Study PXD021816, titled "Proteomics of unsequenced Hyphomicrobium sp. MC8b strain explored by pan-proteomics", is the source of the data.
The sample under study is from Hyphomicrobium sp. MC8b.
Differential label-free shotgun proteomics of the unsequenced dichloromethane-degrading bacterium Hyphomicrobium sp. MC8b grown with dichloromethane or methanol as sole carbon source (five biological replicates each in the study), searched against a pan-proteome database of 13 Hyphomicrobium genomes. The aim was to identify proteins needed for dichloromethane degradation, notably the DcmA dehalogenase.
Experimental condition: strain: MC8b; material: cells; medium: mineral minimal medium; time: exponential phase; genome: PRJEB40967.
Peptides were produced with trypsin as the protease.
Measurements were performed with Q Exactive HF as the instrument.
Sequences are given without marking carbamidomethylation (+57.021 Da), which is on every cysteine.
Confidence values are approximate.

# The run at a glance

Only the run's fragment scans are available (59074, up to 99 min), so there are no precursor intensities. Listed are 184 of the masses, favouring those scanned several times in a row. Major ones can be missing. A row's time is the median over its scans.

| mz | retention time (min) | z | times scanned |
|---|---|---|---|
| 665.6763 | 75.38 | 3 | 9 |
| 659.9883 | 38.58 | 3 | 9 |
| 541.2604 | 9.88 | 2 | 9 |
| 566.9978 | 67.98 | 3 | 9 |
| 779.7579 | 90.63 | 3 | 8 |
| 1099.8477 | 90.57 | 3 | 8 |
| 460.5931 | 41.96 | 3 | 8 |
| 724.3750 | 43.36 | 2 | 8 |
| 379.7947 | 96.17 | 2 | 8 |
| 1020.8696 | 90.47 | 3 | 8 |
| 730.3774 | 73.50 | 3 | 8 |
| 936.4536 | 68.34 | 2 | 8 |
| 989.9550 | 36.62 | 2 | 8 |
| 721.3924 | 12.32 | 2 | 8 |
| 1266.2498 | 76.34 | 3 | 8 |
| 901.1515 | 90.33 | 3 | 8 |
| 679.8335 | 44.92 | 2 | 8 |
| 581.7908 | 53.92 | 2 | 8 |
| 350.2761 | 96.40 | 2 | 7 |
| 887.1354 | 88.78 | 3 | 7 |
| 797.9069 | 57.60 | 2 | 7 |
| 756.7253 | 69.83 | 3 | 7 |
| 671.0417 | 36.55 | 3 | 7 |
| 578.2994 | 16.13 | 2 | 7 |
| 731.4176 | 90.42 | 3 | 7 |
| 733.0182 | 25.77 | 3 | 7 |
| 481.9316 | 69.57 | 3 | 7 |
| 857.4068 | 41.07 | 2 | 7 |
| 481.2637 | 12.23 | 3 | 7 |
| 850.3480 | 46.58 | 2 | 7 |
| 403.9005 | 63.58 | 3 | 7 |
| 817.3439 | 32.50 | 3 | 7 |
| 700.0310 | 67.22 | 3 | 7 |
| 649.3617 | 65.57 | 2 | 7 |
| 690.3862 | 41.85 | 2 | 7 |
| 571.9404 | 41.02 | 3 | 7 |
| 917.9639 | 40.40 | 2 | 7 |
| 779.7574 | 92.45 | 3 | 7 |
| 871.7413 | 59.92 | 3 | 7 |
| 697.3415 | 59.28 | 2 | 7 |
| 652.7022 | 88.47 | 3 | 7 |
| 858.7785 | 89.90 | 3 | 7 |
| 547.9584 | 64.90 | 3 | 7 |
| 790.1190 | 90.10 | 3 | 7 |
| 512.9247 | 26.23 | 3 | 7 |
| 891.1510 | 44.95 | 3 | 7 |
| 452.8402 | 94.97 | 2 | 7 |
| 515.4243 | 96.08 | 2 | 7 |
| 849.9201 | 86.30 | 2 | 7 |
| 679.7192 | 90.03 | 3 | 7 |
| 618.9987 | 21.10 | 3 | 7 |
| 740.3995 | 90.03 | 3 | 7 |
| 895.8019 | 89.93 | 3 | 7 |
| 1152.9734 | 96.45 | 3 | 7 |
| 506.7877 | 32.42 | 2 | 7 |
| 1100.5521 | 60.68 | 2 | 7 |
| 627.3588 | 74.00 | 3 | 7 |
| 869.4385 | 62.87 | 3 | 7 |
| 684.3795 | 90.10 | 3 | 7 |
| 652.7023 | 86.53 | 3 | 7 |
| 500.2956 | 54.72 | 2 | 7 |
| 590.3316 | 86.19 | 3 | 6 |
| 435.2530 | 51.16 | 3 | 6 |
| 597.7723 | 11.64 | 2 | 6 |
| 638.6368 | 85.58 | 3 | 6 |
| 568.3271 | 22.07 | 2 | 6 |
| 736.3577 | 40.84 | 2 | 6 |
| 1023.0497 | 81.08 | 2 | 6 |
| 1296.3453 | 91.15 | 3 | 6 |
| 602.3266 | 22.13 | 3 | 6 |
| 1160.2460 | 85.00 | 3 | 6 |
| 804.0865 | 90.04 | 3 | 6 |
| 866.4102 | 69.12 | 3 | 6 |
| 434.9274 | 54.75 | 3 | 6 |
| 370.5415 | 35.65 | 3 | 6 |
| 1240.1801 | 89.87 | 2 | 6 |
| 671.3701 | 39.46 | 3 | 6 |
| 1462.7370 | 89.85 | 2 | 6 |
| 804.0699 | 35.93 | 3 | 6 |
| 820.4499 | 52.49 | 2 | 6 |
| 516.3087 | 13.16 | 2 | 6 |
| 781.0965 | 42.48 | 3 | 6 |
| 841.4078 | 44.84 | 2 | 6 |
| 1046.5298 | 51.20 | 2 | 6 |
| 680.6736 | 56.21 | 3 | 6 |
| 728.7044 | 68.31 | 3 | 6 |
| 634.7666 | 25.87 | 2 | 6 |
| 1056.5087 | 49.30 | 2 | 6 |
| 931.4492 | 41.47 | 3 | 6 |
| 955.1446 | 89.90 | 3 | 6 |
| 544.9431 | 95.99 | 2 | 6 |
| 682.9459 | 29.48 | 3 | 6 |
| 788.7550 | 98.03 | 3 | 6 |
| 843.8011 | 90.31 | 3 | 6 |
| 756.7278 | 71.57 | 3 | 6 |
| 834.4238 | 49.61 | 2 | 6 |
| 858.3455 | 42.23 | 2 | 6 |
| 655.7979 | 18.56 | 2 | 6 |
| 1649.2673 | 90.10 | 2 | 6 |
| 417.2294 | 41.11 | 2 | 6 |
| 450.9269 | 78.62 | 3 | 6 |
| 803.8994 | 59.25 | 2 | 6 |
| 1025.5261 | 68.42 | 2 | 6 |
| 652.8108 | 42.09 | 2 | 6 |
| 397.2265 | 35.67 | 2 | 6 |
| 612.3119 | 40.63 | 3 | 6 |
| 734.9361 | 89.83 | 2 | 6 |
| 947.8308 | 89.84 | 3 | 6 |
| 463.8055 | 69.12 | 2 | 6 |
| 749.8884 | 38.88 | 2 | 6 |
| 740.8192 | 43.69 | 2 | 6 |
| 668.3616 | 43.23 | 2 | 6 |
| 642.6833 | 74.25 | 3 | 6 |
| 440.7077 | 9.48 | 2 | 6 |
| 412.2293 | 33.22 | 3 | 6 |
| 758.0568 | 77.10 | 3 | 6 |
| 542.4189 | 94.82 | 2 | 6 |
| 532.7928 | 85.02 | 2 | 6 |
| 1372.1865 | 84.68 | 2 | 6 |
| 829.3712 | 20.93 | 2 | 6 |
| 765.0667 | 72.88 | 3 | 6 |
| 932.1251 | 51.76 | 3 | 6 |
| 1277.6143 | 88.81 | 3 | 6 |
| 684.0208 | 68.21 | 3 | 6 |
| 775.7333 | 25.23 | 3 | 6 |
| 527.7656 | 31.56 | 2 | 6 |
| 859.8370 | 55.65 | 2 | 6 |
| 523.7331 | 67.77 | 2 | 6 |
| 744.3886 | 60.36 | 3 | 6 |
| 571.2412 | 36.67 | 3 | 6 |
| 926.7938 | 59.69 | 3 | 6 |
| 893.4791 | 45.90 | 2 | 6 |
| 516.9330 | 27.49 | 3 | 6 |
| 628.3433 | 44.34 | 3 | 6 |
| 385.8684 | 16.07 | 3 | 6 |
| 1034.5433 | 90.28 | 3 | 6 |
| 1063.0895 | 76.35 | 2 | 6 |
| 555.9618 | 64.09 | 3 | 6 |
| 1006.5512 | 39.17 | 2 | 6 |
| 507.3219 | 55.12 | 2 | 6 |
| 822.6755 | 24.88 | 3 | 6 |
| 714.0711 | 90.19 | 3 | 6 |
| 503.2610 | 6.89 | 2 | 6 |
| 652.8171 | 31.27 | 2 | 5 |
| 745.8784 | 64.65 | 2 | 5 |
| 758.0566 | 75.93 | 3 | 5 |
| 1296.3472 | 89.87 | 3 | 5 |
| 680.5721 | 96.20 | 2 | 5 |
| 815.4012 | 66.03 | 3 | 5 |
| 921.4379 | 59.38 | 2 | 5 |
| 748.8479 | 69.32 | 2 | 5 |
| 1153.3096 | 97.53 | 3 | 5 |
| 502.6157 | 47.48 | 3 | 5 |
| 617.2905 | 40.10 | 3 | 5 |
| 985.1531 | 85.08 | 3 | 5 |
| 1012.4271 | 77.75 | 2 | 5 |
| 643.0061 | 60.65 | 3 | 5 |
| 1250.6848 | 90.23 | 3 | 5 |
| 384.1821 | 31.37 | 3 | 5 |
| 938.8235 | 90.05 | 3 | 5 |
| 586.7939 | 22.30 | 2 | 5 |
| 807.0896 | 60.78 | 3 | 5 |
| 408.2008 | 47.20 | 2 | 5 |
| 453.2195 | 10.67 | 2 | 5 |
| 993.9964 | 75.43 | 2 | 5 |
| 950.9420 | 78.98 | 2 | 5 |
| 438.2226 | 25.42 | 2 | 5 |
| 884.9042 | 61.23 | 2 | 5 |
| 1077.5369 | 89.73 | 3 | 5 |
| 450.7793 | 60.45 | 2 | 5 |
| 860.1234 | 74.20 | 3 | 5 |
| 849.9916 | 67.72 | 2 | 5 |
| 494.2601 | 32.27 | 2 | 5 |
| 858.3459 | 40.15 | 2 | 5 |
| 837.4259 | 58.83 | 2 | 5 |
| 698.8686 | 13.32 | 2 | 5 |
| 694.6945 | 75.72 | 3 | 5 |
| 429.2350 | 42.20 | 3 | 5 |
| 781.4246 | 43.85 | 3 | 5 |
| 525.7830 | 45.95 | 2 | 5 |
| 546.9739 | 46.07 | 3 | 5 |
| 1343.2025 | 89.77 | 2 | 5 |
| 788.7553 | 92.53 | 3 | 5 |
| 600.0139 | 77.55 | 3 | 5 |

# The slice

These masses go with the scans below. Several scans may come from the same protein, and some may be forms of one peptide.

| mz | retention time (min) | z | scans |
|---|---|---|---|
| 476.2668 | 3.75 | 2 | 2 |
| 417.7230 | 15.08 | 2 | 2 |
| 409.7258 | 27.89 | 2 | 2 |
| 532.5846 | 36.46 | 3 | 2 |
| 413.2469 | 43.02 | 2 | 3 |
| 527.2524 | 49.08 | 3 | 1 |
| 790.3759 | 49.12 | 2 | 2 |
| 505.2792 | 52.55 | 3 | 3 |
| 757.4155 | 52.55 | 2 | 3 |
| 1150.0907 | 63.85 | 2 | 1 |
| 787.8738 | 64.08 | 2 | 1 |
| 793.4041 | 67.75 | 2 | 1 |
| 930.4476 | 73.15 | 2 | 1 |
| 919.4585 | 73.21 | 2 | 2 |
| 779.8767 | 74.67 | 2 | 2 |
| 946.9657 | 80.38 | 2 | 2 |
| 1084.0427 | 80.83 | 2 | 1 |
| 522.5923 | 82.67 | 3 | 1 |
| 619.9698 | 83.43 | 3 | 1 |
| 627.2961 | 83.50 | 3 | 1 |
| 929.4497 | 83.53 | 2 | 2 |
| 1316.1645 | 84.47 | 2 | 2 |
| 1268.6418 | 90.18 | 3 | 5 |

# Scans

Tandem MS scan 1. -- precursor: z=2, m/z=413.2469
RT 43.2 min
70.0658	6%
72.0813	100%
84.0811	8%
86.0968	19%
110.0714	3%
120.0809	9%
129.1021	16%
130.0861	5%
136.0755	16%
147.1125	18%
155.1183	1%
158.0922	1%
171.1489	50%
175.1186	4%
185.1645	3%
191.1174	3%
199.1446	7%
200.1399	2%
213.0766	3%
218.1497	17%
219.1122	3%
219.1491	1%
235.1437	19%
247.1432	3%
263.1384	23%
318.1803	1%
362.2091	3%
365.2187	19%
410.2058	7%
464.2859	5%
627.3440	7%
Likeliest peptide: VVYVFAK
Certainty: 99%
Annotation:
* 147.1125 = y1+
* 218.1497 = y2+
* 365.2187 = y3+
* 464.2859 = y4+
* 627.3440 = y5+
* 199.1446 = b2+
* 362.2091 = b3+
* 129.1021 = y1-H2O+
* 130.0861 = y1-NH3+
* 200.1399 = y2-H2O+
* 171.1489 = a2+
* 191.1174 = internal FA-CO
* 219.1122 = internal FA
* 219.1491 = internal VF-CO
* 235.1437 = internal VY-CO
* 247.1432 = internal VF
* 263.1384 = internal VY
* 318.1803 = internal VFA
* 410.2058 = internal YVF
* 72.0813 = imm V
* 84.0811 = imm K-NH3
* 120.0809 = imm F
* 136.0755 = imm Y

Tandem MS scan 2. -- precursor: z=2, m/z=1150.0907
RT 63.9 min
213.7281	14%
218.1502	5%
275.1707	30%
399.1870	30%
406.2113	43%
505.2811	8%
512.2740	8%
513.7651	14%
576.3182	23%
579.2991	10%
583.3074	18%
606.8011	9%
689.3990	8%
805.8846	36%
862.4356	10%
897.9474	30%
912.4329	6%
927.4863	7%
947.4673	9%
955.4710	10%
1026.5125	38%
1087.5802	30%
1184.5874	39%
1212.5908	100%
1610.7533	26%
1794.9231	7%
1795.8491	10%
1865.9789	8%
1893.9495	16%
Likeliest peptide: HIRGDVNYAWPTAEIAVMGAK
Certainty: 99%
Annotation:
* 218.1502 = y2+
* 275.1707 = y3+
* 406.2113 = y4+
* 505.2811 = y5+
* 576.3182 = y6+
* 689.3990 = y7+
* 1087.5802 = y11+
* 579.2991 = b5+
* 955.4710 = b8+
* 1026.5125 = b9+
* 1212.5908 = b10+
* 606.8011 = b10++
* 1610.7533 = b14+
* 805.8846 = b14++
* 862.4356 = b15++
* 897.9474 = b16++
* 1893.9495 = b17+
* 947.4673 = b17++
* 1184.5874 = a10+
* 399.1870 = internal PTAE
* 512.2740 = internal PTAEI
* 583.3074 = internal PTAEIA

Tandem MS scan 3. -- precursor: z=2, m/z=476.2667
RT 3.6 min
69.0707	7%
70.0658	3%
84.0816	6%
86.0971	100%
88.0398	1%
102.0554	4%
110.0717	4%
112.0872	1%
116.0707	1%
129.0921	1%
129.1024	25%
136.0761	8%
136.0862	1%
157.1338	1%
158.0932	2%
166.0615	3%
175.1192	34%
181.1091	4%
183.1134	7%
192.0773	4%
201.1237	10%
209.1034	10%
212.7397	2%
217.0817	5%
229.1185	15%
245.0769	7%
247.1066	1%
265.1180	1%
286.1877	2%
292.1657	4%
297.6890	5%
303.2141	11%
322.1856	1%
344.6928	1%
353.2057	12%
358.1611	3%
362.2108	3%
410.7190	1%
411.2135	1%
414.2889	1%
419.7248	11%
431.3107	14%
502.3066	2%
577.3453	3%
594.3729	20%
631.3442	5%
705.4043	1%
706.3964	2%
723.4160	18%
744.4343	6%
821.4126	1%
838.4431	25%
Likeliest peptide: IDEYKKR
Certainty: 99%
Annotation:
* 175.1192 = y1+
* 303.2141 = y2+
* 431.3107 = y3+
* 594.3729 = y4+
* 297.6890 = y4++
* 723.4160 = y5+
* 362.2108 = y5++
* 838.4431 = y6+
* 419.7248 = y6++
* 229.1185 = b2+
* 358.1611 = b3+
* 158.0932 = y1-NH3+
* 286.1877 = y2-NH3+
* 577.3453 = y4-NH3+
* 705.4043 = y5-H2O+
* 353.2057 = y5-H2O++
* 821.4126 = y6-NH3+
* 410.7190 = y6-H2O++
* 411.2135 = y6-NH3++
* 201.1237 = a2+
* 217.0817 = internal DE-CO
* 245.0769 = internal DE
* 292.1657 = internal YK
* 84.0816 = imm K-NH3
* 86.0971 = imm L/I
* 88.0398 = imm D
* 102.0554 = imm E
* 112.0872 = imm R-NH3
* 136.0761 = imm Y

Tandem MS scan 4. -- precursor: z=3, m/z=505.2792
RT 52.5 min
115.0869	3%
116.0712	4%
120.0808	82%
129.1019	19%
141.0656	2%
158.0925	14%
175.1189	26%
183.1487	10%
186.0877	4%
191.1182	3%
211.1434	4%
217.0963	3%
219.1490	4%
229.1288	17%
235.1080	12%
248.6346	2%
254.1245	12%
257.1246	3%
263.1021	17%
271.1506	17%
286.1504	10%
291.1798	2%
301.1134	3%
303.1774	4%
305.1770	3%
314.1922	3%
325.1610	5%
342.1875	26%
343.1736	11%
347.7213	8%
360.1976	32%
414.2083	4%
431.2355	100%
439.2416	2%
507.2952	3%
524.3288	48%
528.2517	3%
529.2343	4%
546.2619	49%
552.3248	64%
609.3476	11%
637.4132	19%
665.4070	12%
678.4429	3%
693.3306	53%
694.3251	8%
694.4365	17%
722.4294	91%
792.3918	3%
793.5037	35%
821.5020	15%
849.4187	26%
Likeliest peptide: not identified

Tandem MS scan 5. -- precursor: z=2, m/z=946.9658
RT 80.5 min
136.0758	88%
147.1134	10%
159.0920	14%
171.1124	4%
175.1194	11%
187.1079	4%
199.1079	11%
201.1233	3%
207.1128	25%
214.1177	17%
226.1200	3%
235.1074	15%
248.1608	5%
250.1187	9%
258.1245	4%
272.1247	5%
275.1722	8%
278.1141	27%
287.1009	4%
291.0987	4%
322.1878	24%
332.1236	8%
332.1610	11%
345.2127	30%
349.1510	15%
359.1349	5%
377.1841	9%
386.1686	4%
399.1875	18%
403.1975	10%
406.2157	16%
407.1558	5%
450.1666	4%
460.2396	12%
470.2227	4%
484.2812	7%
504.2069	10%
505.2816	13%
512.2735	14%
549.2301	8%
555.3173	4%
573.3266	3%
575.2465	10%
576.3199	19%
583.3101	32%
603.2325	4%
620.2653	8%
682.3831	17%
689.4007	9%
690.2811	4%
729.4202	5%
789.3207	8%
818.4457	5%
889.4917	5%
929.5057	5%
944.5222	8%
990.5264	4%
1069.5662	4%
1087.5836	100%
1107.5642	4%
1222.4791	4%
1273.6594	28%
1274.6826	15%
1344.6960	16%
Against scan 2, the neutral mass is about 406.25 Da lighter. Recurring here: scan 2's y3+, y4+, y5+, y6+, y7+ and y11+. Moved by the same mass: scan 2's b8+ to 549.2301 (b5+ here), b9+ to 620.2653 (b6+ here).
Likeliest peptide: GDVNYAWPTAEIAVMGAK
Certainty: 99%
Annotation:
* 147.1134 = y1+
* 275.1722 = y3+
* 406.2157 = y4+
* 505.2816 = y5+
* 576.3199 = y6+
* 689.4007 = y7+
* 818.4457 = y8+
* 889.4917 = y9+
* 990.5264 = y10+
* 1087.5836 = y11+
* 1273.6594 = y12+
* 1344.6960 = y13+
* 272.1247 = b3+
* 386.1686 = b4+
* 549.2301 = b5+
* 620.2653 = b6+
* 201.1233 = y2-NH3+
* 1069.5662 = y11-H2O+
* 603.2325 = b6-NH3+
* 789.3207 = b7-NH3+
* 171.1124 = internal AV
* 199.1079 = internal PT
* 207.1128 = internal YA-CO
* 214.1177 = internal VN
* 235.1074 = internal YA
* 250.1187 = internal NY-CO
* 258.1245 = internal AW
* 278.1141 = internal NY
* 349.1510 = internal NYA
* 377.1841 = internal VNY
* 399.1875 = internal PTAE
* 512.2735 = internal PTAEI
* 583.3101 = internal PTAEIA
* 136.0758 = imm Y
* 159.0920 = imm W

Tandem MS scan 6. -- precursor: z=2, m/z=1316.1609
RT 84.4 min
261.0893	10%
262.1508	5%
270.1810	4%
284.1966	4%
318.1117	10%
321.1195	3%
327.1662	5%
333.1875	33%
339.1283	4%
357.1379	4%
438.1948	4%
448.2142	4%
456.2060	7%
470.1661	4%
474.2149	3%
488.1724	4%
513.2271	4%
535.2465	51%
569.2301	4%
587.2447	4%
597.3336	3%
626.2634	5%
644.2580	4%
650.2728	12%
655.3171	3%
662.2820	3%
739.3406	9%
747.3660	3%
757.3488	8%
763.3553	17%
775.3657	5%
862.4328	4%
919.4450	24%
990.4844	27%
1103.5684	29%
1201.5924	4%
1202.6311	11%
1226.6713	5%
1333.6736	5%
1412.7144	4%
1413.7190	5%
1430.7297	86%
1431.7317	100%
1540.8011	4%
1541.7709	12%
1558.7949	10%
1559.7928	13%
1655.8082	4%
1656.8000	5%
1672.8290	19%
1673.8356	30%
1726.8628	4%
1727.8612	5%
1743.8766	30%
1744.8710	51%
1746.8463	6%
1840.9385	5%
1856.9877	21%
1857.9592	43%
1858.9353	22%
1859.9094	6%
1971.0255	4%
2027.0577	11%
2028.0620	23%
Likeliest peptide: unknown

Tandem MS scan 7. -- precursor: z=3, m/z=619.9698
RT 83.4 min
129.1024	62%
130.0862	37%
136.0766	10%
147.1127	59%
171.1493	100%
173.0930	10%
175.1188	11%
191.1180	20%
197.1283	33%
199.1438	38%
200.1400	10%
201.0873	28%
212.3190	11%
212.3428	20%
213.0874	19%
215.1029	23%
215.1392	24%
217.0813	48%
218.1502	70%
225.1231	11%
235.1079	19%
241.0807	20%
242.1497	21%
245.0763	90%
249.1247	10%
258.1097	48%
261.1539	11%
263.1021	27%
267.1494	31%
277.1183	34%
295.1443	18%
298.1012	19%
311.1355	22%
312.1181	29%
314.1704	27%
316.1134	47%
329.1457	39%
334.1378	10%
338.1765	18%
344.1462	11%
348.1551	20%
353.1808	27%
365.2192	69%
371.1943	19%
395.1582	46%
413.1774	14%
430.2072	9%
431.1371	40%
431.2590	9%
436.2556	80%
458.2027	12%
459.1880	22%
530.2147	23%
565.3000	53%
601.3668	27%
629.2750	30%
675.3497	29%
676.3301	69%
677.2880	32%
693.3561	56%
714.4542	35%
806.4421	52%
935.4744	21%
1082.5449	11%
Likeliest peptide: VVDEADFFEIQEAFAK
Certainty: 99%
Annotation:
* 147.1127 = y1+
* 218.1502 = y2+
* 365.2192 = y3+
* 436.2556 = y4+
* 565.3000 = y5+
* 693.3561 = y6+
* 806.4421 = y7+
* 935.4744 = y8+
* 1082.5449 = y9+
* 199.1438 = b2+
* 314.1704 = b3+
* 629.2750 = b6+
* 129.1024 = y1-H2O+
* 130.0862 = y1-NH3+
* 200.1400 = y2-H2O+
* 675.3497 = y6-H2O+
* 676.3301 = y6-NH3+
* 338.1765 = y6-H2O++
* 171.1493 = a2+
* 173.0930 = internal EA-CO
* 201.0873 = internal EA
* 215.1029 = internal VD
* 217.0813 = internal DE-CO
* 235.1079 = internal DF-CO
* 242.1497 = internal IQ
* 245.0763 = internal DE
* 249.1247 = internal FE-CO
* 258.1097 = internal QE
* 263.1021 = internal DF
* 267.1494 = internal FF-CO
* 277.1183 = internal FE
* 295.1443 = internal FF
* 298.1012 = internal DEA-H2O
* 311.1355 = internal QEA-H2O
* 316.1134 = internal DEA
* 329.1457 = internal QEA
* 334.1378 = internal ADF
* 344.1462 = internal VDE
* 348.1551 = internal EAF
* 353.1808 = internal EIQ-H2O
* 371.1943 = internal EIQ
* 431.1371 = internal DEAD

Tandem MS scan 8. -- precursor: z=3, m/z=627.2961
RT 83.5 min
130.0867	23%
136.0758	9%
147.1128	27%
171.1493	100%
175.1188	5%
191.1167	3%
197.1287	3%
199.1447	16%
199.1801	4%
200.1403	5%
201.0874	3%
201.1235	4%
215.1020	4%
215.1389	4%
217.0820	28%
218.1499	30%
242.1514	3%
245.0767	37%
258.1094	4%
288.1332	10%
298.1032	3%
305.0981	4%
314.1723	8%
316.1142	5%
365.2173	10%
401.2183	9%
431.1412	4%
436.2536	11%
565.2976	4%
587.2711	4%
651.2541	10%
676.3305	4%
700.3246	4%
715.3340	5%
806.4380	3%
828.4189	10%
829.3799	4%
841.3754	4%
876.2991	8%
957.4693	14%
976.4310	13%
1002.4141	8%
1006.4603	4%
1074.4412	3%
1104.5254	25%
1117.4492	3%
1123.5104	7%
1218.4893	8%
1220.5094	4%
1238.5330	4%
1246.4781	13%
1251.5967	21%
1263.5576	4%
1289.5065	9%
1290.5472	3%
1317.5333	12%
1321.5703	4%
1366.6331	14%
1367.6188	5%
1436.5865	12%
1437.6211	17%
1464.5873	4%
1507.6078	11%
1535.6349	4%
Relative to scan 7, this peptide measures about 21.98 Da heavier. The peaks in common include scan 7's b2+, b3+, y1+, y2+, y3+, y4+, y5+ and y7+. Shifted by that mass: scan 7's y8+ to 957.4693, y9+ to 1104.5254.
Likeliest peptide: VVDEADFFEIQEAFAK and a sodium ion in place of a proton (+21.982 Da), position not fixed by the fragments
Certainty: 90%
Annotation:
* 147.1128 = y1+
* 218.1499 = y2+
* 365.2173 = y3+
* 436.2536 = y4+
* 565.2976 = y5+
* 806.4380 = y7+
* 957.4693 = y8+
* 1104.5254 = y9+
* 1251.5967 = y10+
* 1366.6331 = y11+
* 841.3754 = y14++
* 199.1447 = b2+
* 314.1723 = b3+
* 1074.4412 = b9+
* 130.0867 = y1-NH3+
* 200.1403 = y2-H2O+
* 201.1235 = y2-NH3+
* 676.3305 = y6-NH3+
* 171.1493 = a2+
* 201.0874 = internal EA
* 215.1020 = internal VD
* 217.0820 = internal DE-CO
* 242.1514 = internal IQ
* 245.0767 = internal DE
* 258.1094 = internal QE
* 298.1032 = internal DEA-H2O
* 316.1142 = internal DEA
* 431.1412 = internal DEAD

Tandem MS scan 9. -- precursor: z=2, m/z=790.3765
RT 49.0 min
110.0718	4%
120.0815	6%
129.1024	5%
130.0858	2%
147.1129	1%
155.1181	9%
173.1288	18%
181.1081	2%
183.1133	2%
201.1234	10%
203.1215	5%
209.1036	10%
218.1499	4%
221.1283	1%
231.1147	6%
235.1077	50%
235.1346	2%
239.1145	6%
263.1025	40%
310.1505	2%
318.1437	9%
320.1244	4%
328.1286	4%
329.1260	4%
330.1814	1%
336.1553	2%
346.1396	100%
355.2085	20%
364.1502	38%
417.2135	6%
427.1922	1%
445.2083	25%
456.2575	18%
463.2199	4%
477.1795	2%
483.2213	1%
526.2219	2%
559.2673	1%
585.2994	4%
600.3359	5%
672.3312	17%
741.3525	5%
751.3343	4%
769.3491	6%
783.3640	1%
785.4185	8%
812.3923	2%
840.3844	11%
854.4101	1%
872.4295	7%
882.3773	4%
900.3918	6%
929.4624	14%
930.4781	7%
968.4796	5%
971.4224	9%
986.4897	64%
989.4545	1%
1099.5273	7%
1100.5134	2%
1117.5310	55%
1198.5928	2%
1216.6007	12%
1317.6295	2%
Likeliest peptide: DFTVMGGSLSETHAK
Certainty: 99%
Annotation:
* 147.1129 = y1+
* 218.1499 = y2+
* 355.2085 = y3+
* 456.2575 = y4+
* 585.2994 = y5+
* 672.3312 = y6+
* 785.4185 = y7+
* 929.4624 = y9+
* 986.4897 = y10+
* 1117.5310 = y11+
* 559.2673 = y11++
* 1216.6007 = y12+
* 263.1025 = b2+
* 364.1502 = b3+
* 463.2199 = b4+
* 129.1024 = y1-H2O+
* 130.0858 = y1-NH3+
* 201.1234 = y2-NH3+
* 968.4796 = y10-H2O+
* 1099.5273 = y11-H2O+
* 1100.5134 = y11-NH3+
* 1198.5928 = y12-H2O+
* 346.1396 = b3-H2O+
* 445.2083 = b4-H2O+
* 235.1077 = a2+
* 336.1553 = a3+
* 181.1081 = internal HA-CO
* 203.1215 = internal VM-CO
* 209.1036 = internal HA
* 231.1147 = internal VM
* 239.1145 = internal TH
* 310.1505 = internal THA
* 110.0718 = imm H
* 120.0815 = imm F

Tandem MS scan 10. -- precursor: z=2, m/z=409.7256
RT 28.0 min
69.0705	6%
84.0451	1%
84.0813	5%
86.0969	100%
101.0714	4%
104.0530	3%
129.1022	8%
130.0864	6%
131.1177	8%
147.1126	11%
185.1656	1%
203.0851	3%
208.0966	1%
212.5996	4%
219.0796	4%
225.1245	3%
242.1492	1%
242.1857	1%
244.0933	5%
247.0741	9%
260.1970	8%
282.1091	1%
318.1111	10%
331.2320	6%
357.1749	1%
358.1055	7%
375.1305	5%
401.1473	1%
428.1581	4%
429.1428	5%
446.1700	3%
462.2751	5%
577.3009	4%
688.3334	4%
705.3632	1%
Likeliest peptide: IQDMALK
Certainty: 99%
Annotation:
* 147.1126 = y1+
* 260.1970 = y2+
* 331.2320 = y3+
* 462.2751 = y4+
* 577.3009 = y5+
* 705.3632 = y6+
* 242.1492 = b2+
* 357.1749 = b3+
* 129.1022 = y1-H2O+
* 130.0864 = y1-NH3+
* 242.1857 = y2-H2O+
* 688.3334 = y6-NH3+
* 225.1245 = b2-NH3+
* 203.0851 = internal MA
* 219.0796 = internal DM-CO
* 244.0933 = internal QD
* 247.0741 = internal DM
* 318.1111 = internal DMA
* 375.1305 = internal QDM
* 446.1700 = internal QDMA
* 84.0451 = imm Q-NH3
* 84.0813 = imm K-NH3
* 86.0969 = imm L/I
* 101.0714 = imm Q
* 104.0530 = imm M

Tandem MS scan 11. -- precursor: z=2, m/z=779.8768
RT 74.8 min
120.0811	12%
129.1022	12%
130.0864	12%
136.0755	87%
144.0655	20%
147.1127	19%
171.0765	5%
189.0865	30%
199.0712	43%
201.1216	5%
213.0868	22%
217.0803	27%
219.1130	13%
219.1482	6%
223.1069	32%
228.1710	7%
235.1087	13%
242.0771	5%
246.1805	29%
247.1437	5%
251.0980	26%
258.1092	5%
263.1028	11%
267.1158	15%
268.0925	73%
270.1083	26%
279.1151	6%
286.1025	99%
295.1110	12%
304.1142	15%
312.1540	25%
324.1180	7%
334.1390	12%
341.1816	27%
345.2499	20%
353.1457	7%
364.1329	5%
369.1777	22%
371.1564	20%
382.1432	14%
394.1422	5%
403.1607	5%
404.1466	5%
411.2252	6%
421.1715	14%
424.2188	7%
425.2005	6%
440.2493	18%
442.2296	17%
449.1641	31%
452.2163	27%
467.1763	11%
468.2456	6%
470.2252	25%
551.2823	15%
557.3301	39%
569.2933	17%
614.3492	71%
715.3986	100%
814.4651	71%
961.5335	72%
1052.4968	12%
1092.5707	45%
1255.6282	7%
Likeliest peptide: DTSYMFVTGPDVVK
Certainty: 99%
Annotation:
* 147.1127 = y1+
* 246.1805 = y2+
* 345.2499 = y3+
* 557.3301 = y5+
* 614.3492 = y6+
* 715.3986 = y7+
* 814.4651 = y8+
* 961.5335 = y9+
* 1092.5707 = y10+
* 1255.6282 = y11+
* 217.0803 = b2+
* 304.1142 = b3+
* 467.1763 = b4+
* 129.1022 = y1-H2O+
* 130.0864 = y1-NH3+
* 228.1710 = y2-H2O+
* 199.0712 = b2-H2O+
* 286.1025 = b3-H2O+
* 449.1641 = b4-H2O+
* 189.0865 = a2+
* 201.1216 = internal VT
* 213.0868 = internal PD
* 219.1482 = internal FV-CO
* 247.1437 = internal FV
* 267.1158 = internal YM-CO
* 270.1083 = internal GPD
* 279.1151 = internal MF
* 295.1110 = internal YM
* 312.1540 = internal PDV
* 364.1329 = internal SYM-H2O
* 369.1777 = internal GPDV
* 371.1564 = internal TGPD
* 382.1432 = internal SYM
* 411.2252 = internal PDVV
* 120.0811 = imm F
* 136.0755 = imm Y

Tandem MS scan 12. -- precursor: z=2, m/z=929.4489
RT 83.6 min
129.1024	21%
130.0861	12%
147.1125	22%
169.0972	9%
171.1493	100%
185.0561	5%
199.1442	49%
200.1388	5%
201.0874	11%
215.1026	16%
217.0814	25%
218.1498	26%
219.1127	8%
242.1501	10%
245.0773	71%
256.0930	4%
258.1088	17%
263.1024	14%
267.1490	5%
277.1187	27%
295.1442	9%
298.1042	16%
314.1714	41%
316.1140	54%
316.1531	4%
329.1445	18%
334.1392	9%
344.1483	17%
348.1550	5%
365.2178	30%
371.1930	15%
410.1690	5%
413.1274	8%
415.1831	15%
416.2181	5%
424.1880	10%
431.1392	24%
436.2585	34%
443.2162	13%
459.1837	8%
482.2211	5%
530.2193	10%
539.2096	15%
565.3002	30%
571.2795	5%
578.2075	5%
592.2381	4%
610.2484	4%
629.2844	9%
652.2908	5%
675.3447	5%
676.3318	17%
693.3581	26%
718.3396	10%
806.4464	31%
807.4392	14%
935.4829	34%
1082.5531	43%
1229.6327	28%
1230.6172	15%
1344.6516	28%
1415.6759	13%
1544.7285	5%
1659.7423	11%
Same neutral mass as scan 7, at another charge and at about the same time. Shared peaks include scan 7's y2+, y3+, y4+, y5+, y6+, y7+, y8+ and y9+.
Likeliest peptide: VVDEADFFEIQEAFAK
Certainty: 99%
Annotation:
* 147.1125 = y1+
* 218.1498 = y2+
* 365.2178 = y3+
* 436.2585 = y4+
* 565.3002 = y5+
* 693.3581 = y6+
* 806.4464 = y7+
* 935.4829 = y8+
* 1082.5531 = y9+
* 1229.6327 = y10+
* 1344.6516 = y11+
* 1415.6759 = y12+
* 1544.7285 = y13+
* 1659.7423 = y14+
* 199.1442 = b2+
* 314.1714 = b3+
* 443.2162 = b4+
* 629.2844 = b6+
* 129.1024 = y1-H2O+
* 130.0861 = y1-NH3+
* 200.1388 = y2-H2O+
* 675.3447 = y6-H2O+
* 676.3318 = y6-NH3+
* 171.1493 = a2+
* 201.0874 = internal EA
* 215.1026 = internal VD
* 217.0814 = internal DE-CO
* 219.1127 = internal AF
* 242.1501 = internal IQ
* 245.0773 = internal DE
* 258.1088 = internal QE
* 263.1024 = internal DF
* 267.1490 = internal FF-CO
* 277.1187 = internal FE
* 295.1442 = internal FF
* 298.1042 = internal DEA-H2O
* 316.1140 = internal DEA
* 329.1445 = internal QEA
* 334.1392 = internal ADF
* 344.1483 = internal VDE
* 348.1550 = internal EAF
* 371.1930 = internal EIQ
* 410.1690 = internal DFF
* 415.1831 = internal VDEA
* 424.1880 = internal FFE
* 431.1392 = internal DEAD

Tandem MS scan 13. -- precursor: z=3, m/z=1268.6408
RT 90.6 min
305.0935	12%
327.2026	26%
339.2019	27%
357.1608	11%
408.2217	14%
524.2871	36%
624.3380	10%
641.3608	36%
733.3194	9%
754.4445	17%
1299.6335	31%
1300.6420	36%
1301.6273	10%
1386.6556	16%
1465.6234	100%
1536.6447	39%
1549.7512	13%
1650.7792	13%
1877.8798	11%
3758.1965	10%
Likeliest peptide: NVLASGVIPQISVIM[+15.9949]GPCAGGDVYSPAMTDFIFMVK isolated at M+3
Certainty: 50%
Runners-up: NVLASGVIP[+15.9949]QISVIMGPCAGGDVYSPAMTDFIFMVK isolated at M+3, 5%; NVLASGVIPQISVIMGP[+15.9949]CAGGDVYSPAMTDFIFMVK isolated at M+3, 5%; something else, 40%
Annotation for the leading candidate:
* 524.2871 = y4+
* 1299.6335 = y11+
* 1386.6556 = y12+
* 1549.7512 = y13+
* 1877.8798 = y17+
* 327.2026 = b3+
* 641.3608 = b7+
* 754.4445 = b8+
* 624.3380 = b7-NH3+
* 339.2019 = internal IPQ
* 1300.6420 = y11+ M+1

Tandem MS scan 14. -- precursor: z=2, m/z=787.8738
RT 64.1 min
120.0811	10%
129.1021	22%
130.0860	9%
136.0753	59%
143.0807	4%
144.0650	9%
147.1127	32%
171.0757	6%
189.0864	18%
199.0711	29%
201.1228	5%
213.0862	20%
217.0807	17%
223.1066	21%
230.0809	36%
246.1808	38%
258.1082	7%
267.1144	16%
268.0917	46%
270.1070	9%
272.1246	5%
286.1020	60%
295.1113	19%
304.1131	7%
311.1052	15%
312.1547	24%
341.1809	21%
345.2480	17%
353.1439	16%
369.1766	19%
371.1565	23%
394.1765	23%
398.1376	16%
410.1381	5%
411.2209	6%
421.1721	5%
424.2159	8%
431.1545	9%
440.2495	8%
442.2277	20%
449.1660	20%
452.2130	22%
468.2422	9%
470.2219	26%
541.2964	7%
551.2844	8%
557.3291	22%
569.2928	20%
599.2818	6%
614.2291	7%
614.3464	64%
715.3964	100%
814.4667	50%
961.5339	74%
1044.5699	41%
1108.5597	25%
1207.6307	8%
Against scan 11, this peptide measures about 15.99 Da heavier. Recurring here: that scan's y1+, y2+, y3+, y5+, y6+, y7+, y8+ and y9+. Moved by the same mass: that scan's y10+ to 1108.5597.
Likeliest peptide: DTSYM[+15.9949]FVTGPDVVK
Certainty: 99%
Annotation:
* 147.1127 = y1+
* 246.1808 = y2+
* 345.2480 = y3+
* 557.3291 = y5+
* 614.3464 = y6+
* 715.3964 = y7+
* 814.4667 = y8+
* 961.5339 = y9+
* 1108.5597 = y10+
* 217.0807 = b2+
* 304.1131 = b3+
* 129.1021 = y1-H2O+
* 130.0860 = y1-NH3+
* 1044.5699 = y10-CH4SO+
* 1207.6307 = y11-CH4SO+
* 199.0711 = b2-H2O+
* 286.1020 = b3-H2O+
* 449.1660 = b4-H2O+
* 189.0864 = a2+
* 201.1228 = internal VT
* 213.0862 = internal PD
* 267.1144 = internal M[+15.9949]F-CO
* 270.1070 = internal GPD
* 295.1113 = internal M[+15.9949]F
* 311.1052 = internal YM[+15.9949]
* 312.1547 = internal PDV
* 369.1766 = internal GPDV
* 371.1565 = internal TGPD
* 394.1765 = internal M[+15.9949]FV
* 398.1376 = internal SYM[+15.9949]
* 411.2209 = internal PDVV
* 120.0811 = imm F
* 136.0753 = imm Y

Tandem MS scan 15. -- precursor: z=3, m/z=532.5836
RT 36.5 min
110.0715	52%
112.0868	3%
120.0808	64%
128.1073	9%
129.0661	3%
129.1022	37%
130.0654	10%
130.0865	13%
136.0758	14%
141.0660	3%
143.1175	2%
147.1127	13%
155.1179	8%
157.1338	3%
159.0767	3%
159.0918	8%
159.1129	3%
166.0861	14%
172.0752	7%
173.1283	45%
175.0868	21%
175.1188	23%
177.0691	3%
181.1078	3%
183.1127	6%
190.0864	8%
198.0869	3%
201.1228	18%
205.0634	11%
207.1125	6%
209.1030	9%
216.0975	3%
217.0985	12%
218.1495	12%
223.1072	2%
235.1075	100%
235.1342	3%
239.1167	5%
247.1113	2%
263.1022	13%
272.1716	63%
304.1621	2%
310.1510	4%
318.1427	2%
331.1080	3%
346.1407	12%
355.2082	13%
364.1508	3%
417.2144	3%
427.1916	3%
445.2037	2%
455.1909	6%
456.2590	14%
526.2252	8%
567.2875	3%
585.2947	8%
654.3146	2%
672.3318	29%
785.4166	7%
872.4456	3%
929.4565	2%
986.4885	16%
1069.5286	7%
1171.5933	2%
Relative to scan 9, this peptide measures about 15.99 Da heavier. Shared peaks include scan 9's y1+, y2+, y3+, y4+, y5+, y6+, y7+ and y10+.
Likeliest peptide: DFTVM[+15.9949]GGSLSETHAK
Certainty: 99%
Annotation:
* 147.1127 = y1+
* 218.1495 = y2+
* 355.2082 = y3+
* 456.2590 = y4+
* 585.2947 = y5+
* 672.3318 = y6+
* 785.4166 = y7+
* 872.4456 = y8+
* 986.4885 = y10+
* 263.1022 = b2+
* 364.1508 = b3+
* 129.1022 = y1-H2O+
* 130.0865 = y1-NH3+
* 201.1228 = y2-NH3+
* 567.2875 = y5-H2O+
* 654.3146 = y6-H2O+
* 1069.5286 = y11-CH4SO+
* 346.1407 = b3-H2O+
* 445.2037 = b4-H2O+
* 235.1075 = a2+
* 177.0691 = internal M[+15.9949]G-CO
* 181.1078 = internal HA-CO
* 205.0634 = internal M[+15.9949]G
* 209.1030 = internal HA
* 247.1113 = internal VM[+15.9949]
* 310.1510 = internal THA
* 455.1909 = internal SETH
* 110.0715 = imm H
* 120.0808 = imm F

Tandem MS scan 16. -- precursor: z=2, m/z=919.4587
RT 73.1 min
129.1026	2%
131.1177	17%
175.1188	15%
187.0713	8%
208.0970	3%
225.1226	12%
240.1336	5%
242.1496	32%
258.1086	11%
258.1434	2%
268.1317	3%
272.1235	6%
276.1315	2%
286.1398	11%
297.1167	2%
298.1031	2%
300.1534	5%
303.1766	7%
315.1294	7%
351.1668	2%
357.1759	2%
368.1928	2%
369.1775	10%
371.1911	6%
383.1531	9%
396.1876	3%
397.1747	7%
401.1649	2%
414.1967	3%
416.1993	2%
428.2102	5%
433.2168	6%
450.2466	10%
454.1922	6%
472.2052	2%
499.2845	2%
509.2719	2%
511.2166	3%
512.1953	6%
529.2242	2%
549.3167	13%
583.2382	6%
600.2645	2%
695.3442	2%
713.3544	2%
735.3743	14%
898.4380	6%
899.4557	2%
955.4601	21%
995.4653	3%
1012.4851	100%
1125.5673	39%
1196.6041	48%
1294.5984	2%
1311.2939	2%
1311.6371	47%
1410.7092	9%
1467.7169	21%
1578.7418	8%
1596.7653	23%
Likeliest peptide: IQEGVDALGGYGEVFQR
Certainty: 99%
Annotation:
* 175.1188 = y1+
* 303.1766 = y2+
* 450.2466 = y3+
* 549.3167 = y4+
* 735.3743 = y6+
* 898.4380 = y7+
* 955.4601 = y8+
* 1012.4851 = y9+
* 1125.5673 = y10+
* 1196.6041 = y11+
* 1311.6371 = y12+
* 1410.7092 = y13+
* 1467.7169 = y14+
* 1596.7653 = y15+
* 242.1496 = b2+
* 371.1911 = b3+
* 428.2102 = b4+
* 713.3544 = b7+
* 433.2168 = y3-NH3+
* 995.4653 = y9-NH3+
* 1294.5984 = y12-NH3+
* 1578.7418 = y15-H2O+
* 225.1226 = b2-NH3+
* 509.2719 = b5-H2O+
* 695.3442 = b7-H2O+
* 187.0713 = internal EG
* 258.1086 = internal QE
* 272.1235 = internal GVD
* 276.1315 = internal FQ
* 286.1398 = internal EGV
* 297.1167 = internal QEG-H2O
* 300.1534 = internal DAL
* 315.1294 = internal QEG
* 357.1759 = internal DALG
* 401.1649 = internal EGVD
* 414.1967 = internal QEGV

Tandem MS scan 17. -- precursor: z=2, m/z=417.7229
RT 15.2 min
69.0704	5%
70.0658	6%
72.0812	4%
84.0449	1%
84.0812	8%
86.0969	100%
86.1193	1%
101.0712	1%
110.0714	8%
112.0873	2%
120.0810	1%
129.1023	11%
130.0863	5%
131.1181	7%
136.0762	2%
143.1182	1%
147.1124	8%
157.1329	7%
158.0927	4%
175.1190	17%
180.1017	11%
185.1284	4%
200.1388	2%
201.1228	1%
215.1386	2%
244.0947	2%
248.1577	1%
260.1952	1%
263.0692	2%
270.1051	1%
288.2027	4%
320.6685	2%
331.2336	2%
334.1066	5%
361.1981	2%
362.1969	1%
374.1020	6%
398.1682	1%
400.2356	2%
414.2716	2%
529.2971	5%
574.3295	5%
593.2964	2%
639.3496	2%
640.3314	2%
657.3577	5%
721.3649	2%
Compared with scan 10, this peptide measures about 15.99 Da heavier. The peaks in common include scan 10's y1+, y2+ and y3+. Moved by the same mass: scan 10's y5+ to 593.2964.
Likeliest peptide: IQDM[+15.9949]ALK
Certainty: 98%
Annotation:
* 147.1124 = y1+
* 260.1952 = y2+
* 331.2336 = y3+
* 593.2964 = y5+
* 129.1023 = y1-H2O+
* 130.0863 = y1-NH3+
* 414.2716 = y4-CH4SO+
* 529.2971 = y5-CH4SO+
* 657.3577 = y6-CH4SO+
* 157.1329 = internal AL-CO
* 185.1284 = internal AL
* 244.0947 = internal QD
* 263.0692 = internal DM[+15.9949]
* 334.1066 = internal DM[+15.9949]A
* 84.0449 = imm Q-NH3
* 84.0812 = imm K-NH3
* 86.0969 = imm L/I
* 101.0712 = imm Q

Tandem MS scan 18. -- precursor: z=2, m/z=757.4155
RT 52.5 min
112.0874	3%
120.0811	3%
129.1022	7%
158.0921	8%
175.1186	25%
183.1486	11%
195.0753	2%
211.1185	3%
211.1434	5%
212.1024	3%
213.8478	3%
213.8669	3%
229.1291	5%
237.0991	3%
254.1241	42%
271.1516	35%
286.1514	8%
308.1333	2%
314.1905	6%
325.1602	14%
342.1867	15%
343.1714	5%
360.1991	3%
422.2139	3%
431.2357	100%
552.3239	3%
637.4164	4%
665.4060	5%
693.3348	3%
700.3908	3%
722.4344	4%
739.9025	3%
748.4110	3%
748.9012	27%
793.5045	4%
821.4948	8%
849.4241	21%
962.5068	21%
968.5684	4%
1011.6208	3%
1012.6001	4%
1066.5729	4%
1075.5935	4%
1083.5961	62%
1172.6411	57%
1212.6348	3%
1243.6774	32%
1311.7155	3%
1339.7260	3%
Likeliest peptide: no reliable match

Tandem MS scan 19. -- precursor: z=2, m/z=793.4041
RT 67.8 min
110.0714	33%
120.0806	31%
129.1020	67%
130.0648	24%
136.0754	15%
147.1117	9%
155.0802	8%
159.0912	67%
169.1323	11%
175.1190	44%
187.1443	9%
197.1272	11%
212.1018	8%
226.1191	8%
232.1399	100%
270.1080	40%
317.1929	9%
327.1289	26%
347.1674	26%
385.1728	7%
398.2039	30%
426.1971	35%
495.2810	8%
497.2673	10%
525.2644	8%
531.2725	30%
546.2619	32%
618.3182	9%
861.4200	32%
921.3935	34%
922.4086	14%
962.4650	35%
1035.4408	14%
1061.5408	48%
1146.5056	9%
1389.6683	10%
Likeliest peptide: VPGDGVVTGWGTIN[+0.9840]GR
Certainty: 99%
Annotation:
* 175.1190 = y1+
* 232.1399 = y2+
* 347.1674 = y3+
* 618.3182 = y6+
* 861.4200 = y8+
* 962.4650 = y9+
* 1061.5408 = y10+
* 531.2725 = y10++
* 1389.6683 = y14+
* 197.1272 = b2+
* 426.1971 = b5+
* 525.2644 = b6+
* 169.1323 = a2+
* 398.2039 = a5+
* 497.2673 = a6+
* 155.0802 = internal PG
* 270.1080 = internal PGD
* 327.1289 = internal PGDG
* 159.0912 = imm W

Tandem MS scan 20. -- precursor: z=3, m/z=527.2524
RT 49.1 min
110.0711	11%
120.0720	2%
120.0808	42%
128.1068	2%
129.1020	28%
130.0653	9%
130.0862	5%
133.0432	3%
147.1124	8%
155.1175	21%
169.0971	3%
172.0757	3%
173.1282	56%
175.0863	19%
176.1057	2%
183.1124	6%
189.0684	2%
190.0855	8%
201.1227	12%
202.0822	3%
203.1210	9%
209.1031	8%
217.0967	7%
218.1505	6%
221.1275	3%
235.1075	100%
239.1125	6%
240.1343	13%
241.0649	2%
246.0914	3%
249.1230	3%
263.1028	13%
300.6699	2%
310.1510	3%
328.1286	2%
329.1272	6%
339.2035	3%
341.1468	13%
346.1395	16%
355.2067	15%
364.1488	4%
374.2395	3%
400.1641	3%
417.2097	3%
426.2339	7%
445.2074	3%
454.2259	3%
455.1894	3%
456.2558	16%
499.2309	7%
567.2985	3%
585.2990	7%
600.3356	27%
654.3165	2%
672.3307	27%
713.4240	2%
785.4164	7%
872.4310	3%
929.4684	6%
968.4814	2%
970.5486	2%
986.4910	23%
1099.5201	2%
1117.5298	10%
The same neutral mass as scan 9, at another charge and at about the same time. The peaks in common include scan 9's y3+, y4+, y5+, y6+, y7+, y9+, y10+ and y11+.
Likeliest peptide: DFTVMGGSLSETHAK
Certainty: 99%
Annotation:
* 147.1124 = y1+
* 218.1505 = y2+
* 355.2067 = y3+
* 456.2558 = y4+
* 585.2990 = y5+
* 672.3307 = y6+
* 785.4164 = y7+
* 929.4684 = y9+
* 986.4910 = y10+
* 1117.5298 = y11+
* 263.1028 = b2+
* 364.1488 = b3+
* 129.1020 = y1-H2O+
* 130.0862 = y1-NH3+
* 201.1227 = y2-NH3+
* 654.3165 = y6-H2O+
* 968.4814 = y10-H2O+
* 1099.5201 = y11-H2O+
* 346.1395 = b3-H2O+
* 445.2074 = b4-H2O+
* 235.1075 = a2+
* 189.0684 = internal MG
* 202.0822 = internal GGS
* 209.1031 = internal HA
* 221.1275 = internal FT-CO
* 239.1125 = internal TH
* 246.0914 = internal MGG
* 249.1230 = internal FT
* 310.1510 = internal THA
* 455.1894 = internal SETH
* 110.0711 = imm H
* 120.0808 = imm F

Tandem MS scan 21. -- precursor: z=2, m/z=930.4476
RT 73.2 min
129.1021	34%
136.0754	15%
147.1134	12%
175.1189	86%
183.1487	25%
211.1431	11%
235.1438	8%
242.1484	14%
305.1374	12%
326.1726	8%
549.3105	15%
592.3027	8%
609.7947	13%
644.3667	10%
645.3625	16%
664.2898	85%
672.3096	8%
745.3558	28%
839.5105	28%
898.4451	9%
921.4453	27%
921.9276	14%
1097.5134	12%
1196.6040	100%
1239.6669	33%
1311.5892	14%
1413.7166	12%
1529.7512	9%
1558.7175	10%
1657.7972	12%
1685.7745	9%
Likeliest peptide: IQEGVDALGGYGEVFQR + a sodium ion in place of a proton (+21.982 Da) (site open)
Certainty: 40%
Runners-up: something else, 60%
Annotation:
* 175.1189 = y1+
* 549.3105 = y4+
* 898.4451 = y7+
* 1196.6040 = y11+
* 242.1484 = b2+
* 664.2898 = b6+
* 1311.5892 = b13+
* 1685.7745 = b16+
* 921.4453 = prec-H2O++
* 921.9276 = prec-NH3++
* 136.0754 = imm Y

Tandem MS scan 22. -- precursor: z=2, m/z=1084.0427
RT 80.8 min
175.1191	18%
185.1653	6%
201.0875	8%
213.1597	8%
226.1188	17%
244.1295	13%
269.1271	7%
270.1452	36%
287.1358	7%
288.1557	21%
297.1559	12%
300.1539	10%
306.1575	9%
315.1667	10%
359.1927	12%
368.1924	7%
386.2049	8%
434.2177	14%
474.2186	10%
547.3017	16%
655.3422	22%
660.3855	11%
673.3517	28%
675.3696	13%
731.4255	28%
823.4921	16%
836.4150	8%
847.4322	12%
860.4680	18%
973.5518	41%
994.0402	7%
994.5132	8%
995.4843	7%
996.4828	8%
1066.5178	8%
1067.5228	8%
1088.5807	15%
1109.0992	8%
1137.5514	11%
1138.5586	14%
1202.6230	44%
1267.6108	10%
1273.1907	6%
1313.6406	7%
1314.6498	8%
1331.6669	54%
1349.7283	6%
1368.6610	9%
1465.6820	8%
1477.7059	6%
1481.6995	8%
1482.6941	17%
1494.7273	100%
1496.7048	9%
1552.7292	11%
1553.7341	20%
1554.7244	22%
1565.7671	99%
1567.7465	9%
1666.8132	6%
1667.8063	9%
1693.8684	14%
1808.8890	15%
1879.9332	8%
Likeliest peptide: SSIADKAYENDLEALLQMR
Certainty: 99%
Annotation:
* 175.1191 = y1+
* 306.1575 = y2+
* 434.2177 = y3+
* 547.3017 = y4+
* 660.3855 = y5+
* 731.4255 = y6+
* 860.4680 = y7+
* 973.5518 = y8+
* 1088.5807 = y9+
* 1202.6230 = y10+
* 1331.6669 = y11+
* 1494.7273 = y12+
* 1565.7671 = y13+
* 1693.8684 = y14+
* 847.4322 = y14++
* 1808.8890 = y15+
* 1879.9332 = y16+
* 288.1557 = b3+
* 359.1927 = b4+
* 474.2186 = b5+
* 673.3517 = b7+
* 836.4150 = b8+
* 1313.6406 = y11-H2O+
* 1314.6498 = y11-NH3+
* 1477.7059 = y12-NH3+
* 270.1452 = b3-H2O+
* 655.3422 = b7-H2O+
* 201.0875 = internal EA
* 244.1295 = internal DK
* 300.1539 = internal IAD
* 315.1667 = internal ADK
* 386.2049 = internal ADKA

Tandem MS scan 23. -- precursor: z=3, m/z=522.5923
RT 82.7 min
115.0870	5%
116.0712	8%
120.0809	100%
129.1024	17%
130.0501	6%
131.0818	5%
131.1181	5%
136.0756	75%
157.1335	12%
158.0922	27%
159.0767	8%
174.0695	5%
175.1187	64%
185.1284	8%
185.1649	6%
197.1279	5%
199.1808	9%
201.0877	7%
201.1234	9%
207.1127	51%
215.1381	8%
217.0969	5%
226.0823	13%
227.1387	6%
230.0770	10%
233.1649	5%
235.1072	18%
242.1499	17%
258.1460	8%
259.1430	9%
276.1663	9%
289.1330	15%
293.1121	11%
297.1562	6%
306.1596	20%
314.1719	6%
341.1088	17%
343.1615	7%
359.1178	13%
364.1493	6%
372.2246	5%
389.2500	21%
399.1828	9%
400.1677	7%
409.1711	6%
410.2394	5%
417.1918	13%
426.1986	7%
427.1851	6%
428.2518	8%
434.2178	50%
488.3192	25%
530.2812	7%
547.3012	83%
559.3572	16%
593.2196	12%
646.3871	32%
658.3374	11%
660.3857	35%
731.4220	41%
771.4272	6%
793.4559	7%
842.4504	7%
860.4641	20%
Compared with scan 22, this peptide measures about 601.32 Da lighter. Recurring here: scan 22's y1+, y2+, y3+, y4+, y5+, y6+ and y7+.
Likeliest peptide: AYENDLEALLQMR
Certainty: 99%
Annotation:
* 175.1187 = y1+
* 306.1596 = y2+
* 434.2178 = y3+
* 547.3012 = y4+
* 660.3857 = y5+
* 731.4220 = y6+
* 860.4641 = y7+
* 235.1072 = b2+
* 364.1493 = b3+
* 593.2196 = b5+
* 158.0922 = y1-NH3+
* 289.1330 = y2-NH3+
* 417.1918 = y3-NH3+
* 842.4504 = y7-H2O+
* 217.0969 = b2-H2O+
* 207.1127 = a2+
* 157.1335 = internal AL-CO
* 185.1284 = internal AL
* 201.0877 = internal EA
* 230.0770 = internal ND
* 242.1499 = internal LQ
* 293.1121 = internal YE
* 314.1719 = internal LEA
* 341.1088 = internal END-H2O
* 343.1615 = internal NDL
* 359.1178 = internal END
* 136.0756 = imm Y

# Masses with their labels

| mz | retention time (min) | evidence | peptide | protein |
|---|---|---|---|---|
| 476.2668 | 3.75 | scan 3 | IDEYKKR | Propionyl-CoA carboxylase beta chain (A0A1I7NCN1) |
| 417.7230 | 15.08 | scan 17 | IQDM[+15.9949]ALK | Propionyl-CoA carboxylase beta chain (A0A1I7NCN1) |
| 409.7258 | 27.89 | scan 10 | IQDMALK | Propionyl-CoA carboxylase beta chain (A0A1I7NCN1) |
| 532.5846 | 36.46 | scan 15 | DFTVM[+15.9949]GGSLSETHAK | Propionyl-CoA carboxylase beta chain (A0A1I7NCN1) |
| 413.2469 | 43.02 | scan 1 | VVYVFAK | Propionyl-CoA carboxylase beta chain (A0A1I7NCN1) |
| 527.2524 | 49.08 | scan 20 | DFTVMGGSLSETHAK | Propionyl-CoA carboxylase beta chain (A0A1I7NCN1) |
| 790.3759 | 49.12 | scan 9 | DFTVMGGSLSETHAK | Propionyl-CoA carboxylase beta chain (A0A1I7NCN1) |
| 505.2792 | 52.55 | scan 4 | unknown | - |
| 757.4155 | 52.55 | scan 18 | unknown | - |
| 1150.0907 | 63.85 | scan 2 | HIRGDVNYAWPTAEIAVMGAK | Propionyl-CoA carboxylase beta chain (A0A1I7NCN1) |
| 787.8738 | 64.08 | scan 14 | DTSYM[+15.9949]FVTGPDVVK | Propionyl-CoA carboxylase beta chain (A0A1I7NCN1) |
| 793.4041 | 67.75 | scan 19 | VPGDGVVTGWGTIN[+0.9840]GR | Propionyl-CoA carboxylase beta chain (A0A1I7NCN1) |
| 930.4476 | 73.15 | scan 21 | IQEGVDALGGYGEVFQR, carrying a sodium ion in place of a proton (+21.982 Da) at an undetermined site (only a guess) | Propionyl-CoA carboxylase beta chain (A0A1I7NCN1), if the peptide is right |
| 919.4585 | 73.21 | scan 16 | IQEGVDALGGYGEVFQR | Propionyl-CoA carboxylase beta chain (A0A1I7NCN1) |
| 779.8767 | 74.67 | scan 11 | DTSYMFVTGPDVVK | Propionyl-CoA carboxylase beta chain (A0A1I7NCN1) |
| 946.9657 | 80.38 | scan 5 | GDVNYAWPTAEIAVMGAK | Propionyl-CoA carboxylase beta chain (A0A1I7NCN1) |
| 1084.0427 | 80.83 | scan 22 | SSIADKAYENDLEALLQMR | Propionyl-CoA carboxylase beta chain (A0A1I7NCN1) |
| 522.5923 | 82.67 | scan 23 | AYENDLEALLQMR | Propionyl-CoA carboxylase beta chain (A0A1I7NCN1) |
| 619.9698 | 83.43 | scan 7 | VVDEADFFEIQEAFAK | Propionyl-CoA carboxylase beta chain (A0A1I7NCN1) |
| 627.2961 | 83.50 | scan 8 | VVDEADFFEIQEAFAK with a sodium ion in place of a proton (+21.982 Da) (unlocalised) | Propionyl-CoA carboxylase beta chain (A0A1I7NCN1) |
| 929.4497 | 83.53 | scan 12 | VVDEADFFEIQEAFAK | Propionyl-CoA carboxylase beta chain (A0A1I7NCN1) |
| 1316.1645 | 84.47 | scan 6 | unknown | - |
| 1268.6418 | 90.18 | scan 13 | NVLASGVIPQISVIM[+15.9949]GPCAGGDVYSPAMTDFIFMVK isolated at M+3 (only a guess) | Propionyl-CoA carboxylase beta chain (A0A1I7NCN1), if the peptide is right |

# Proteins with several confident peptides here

- Scans 1, 2, 3, 5, 7, 8, 9, 10, 11, 12, 14, 15, 16, 17, 19, 20, 22 and 23: 12 peptides of Propionyl-CoA carboxylase beta chain (SAMN04488557_1583, A0A1I7NCN1, Hyphomicrobium facile). These scans cover residues 69-106, 111-117, 133-149, 186-199, 221-239, 290-305, 413-433 and 454-460 of its 510 residues. Scans 13 and 21 may belong here too.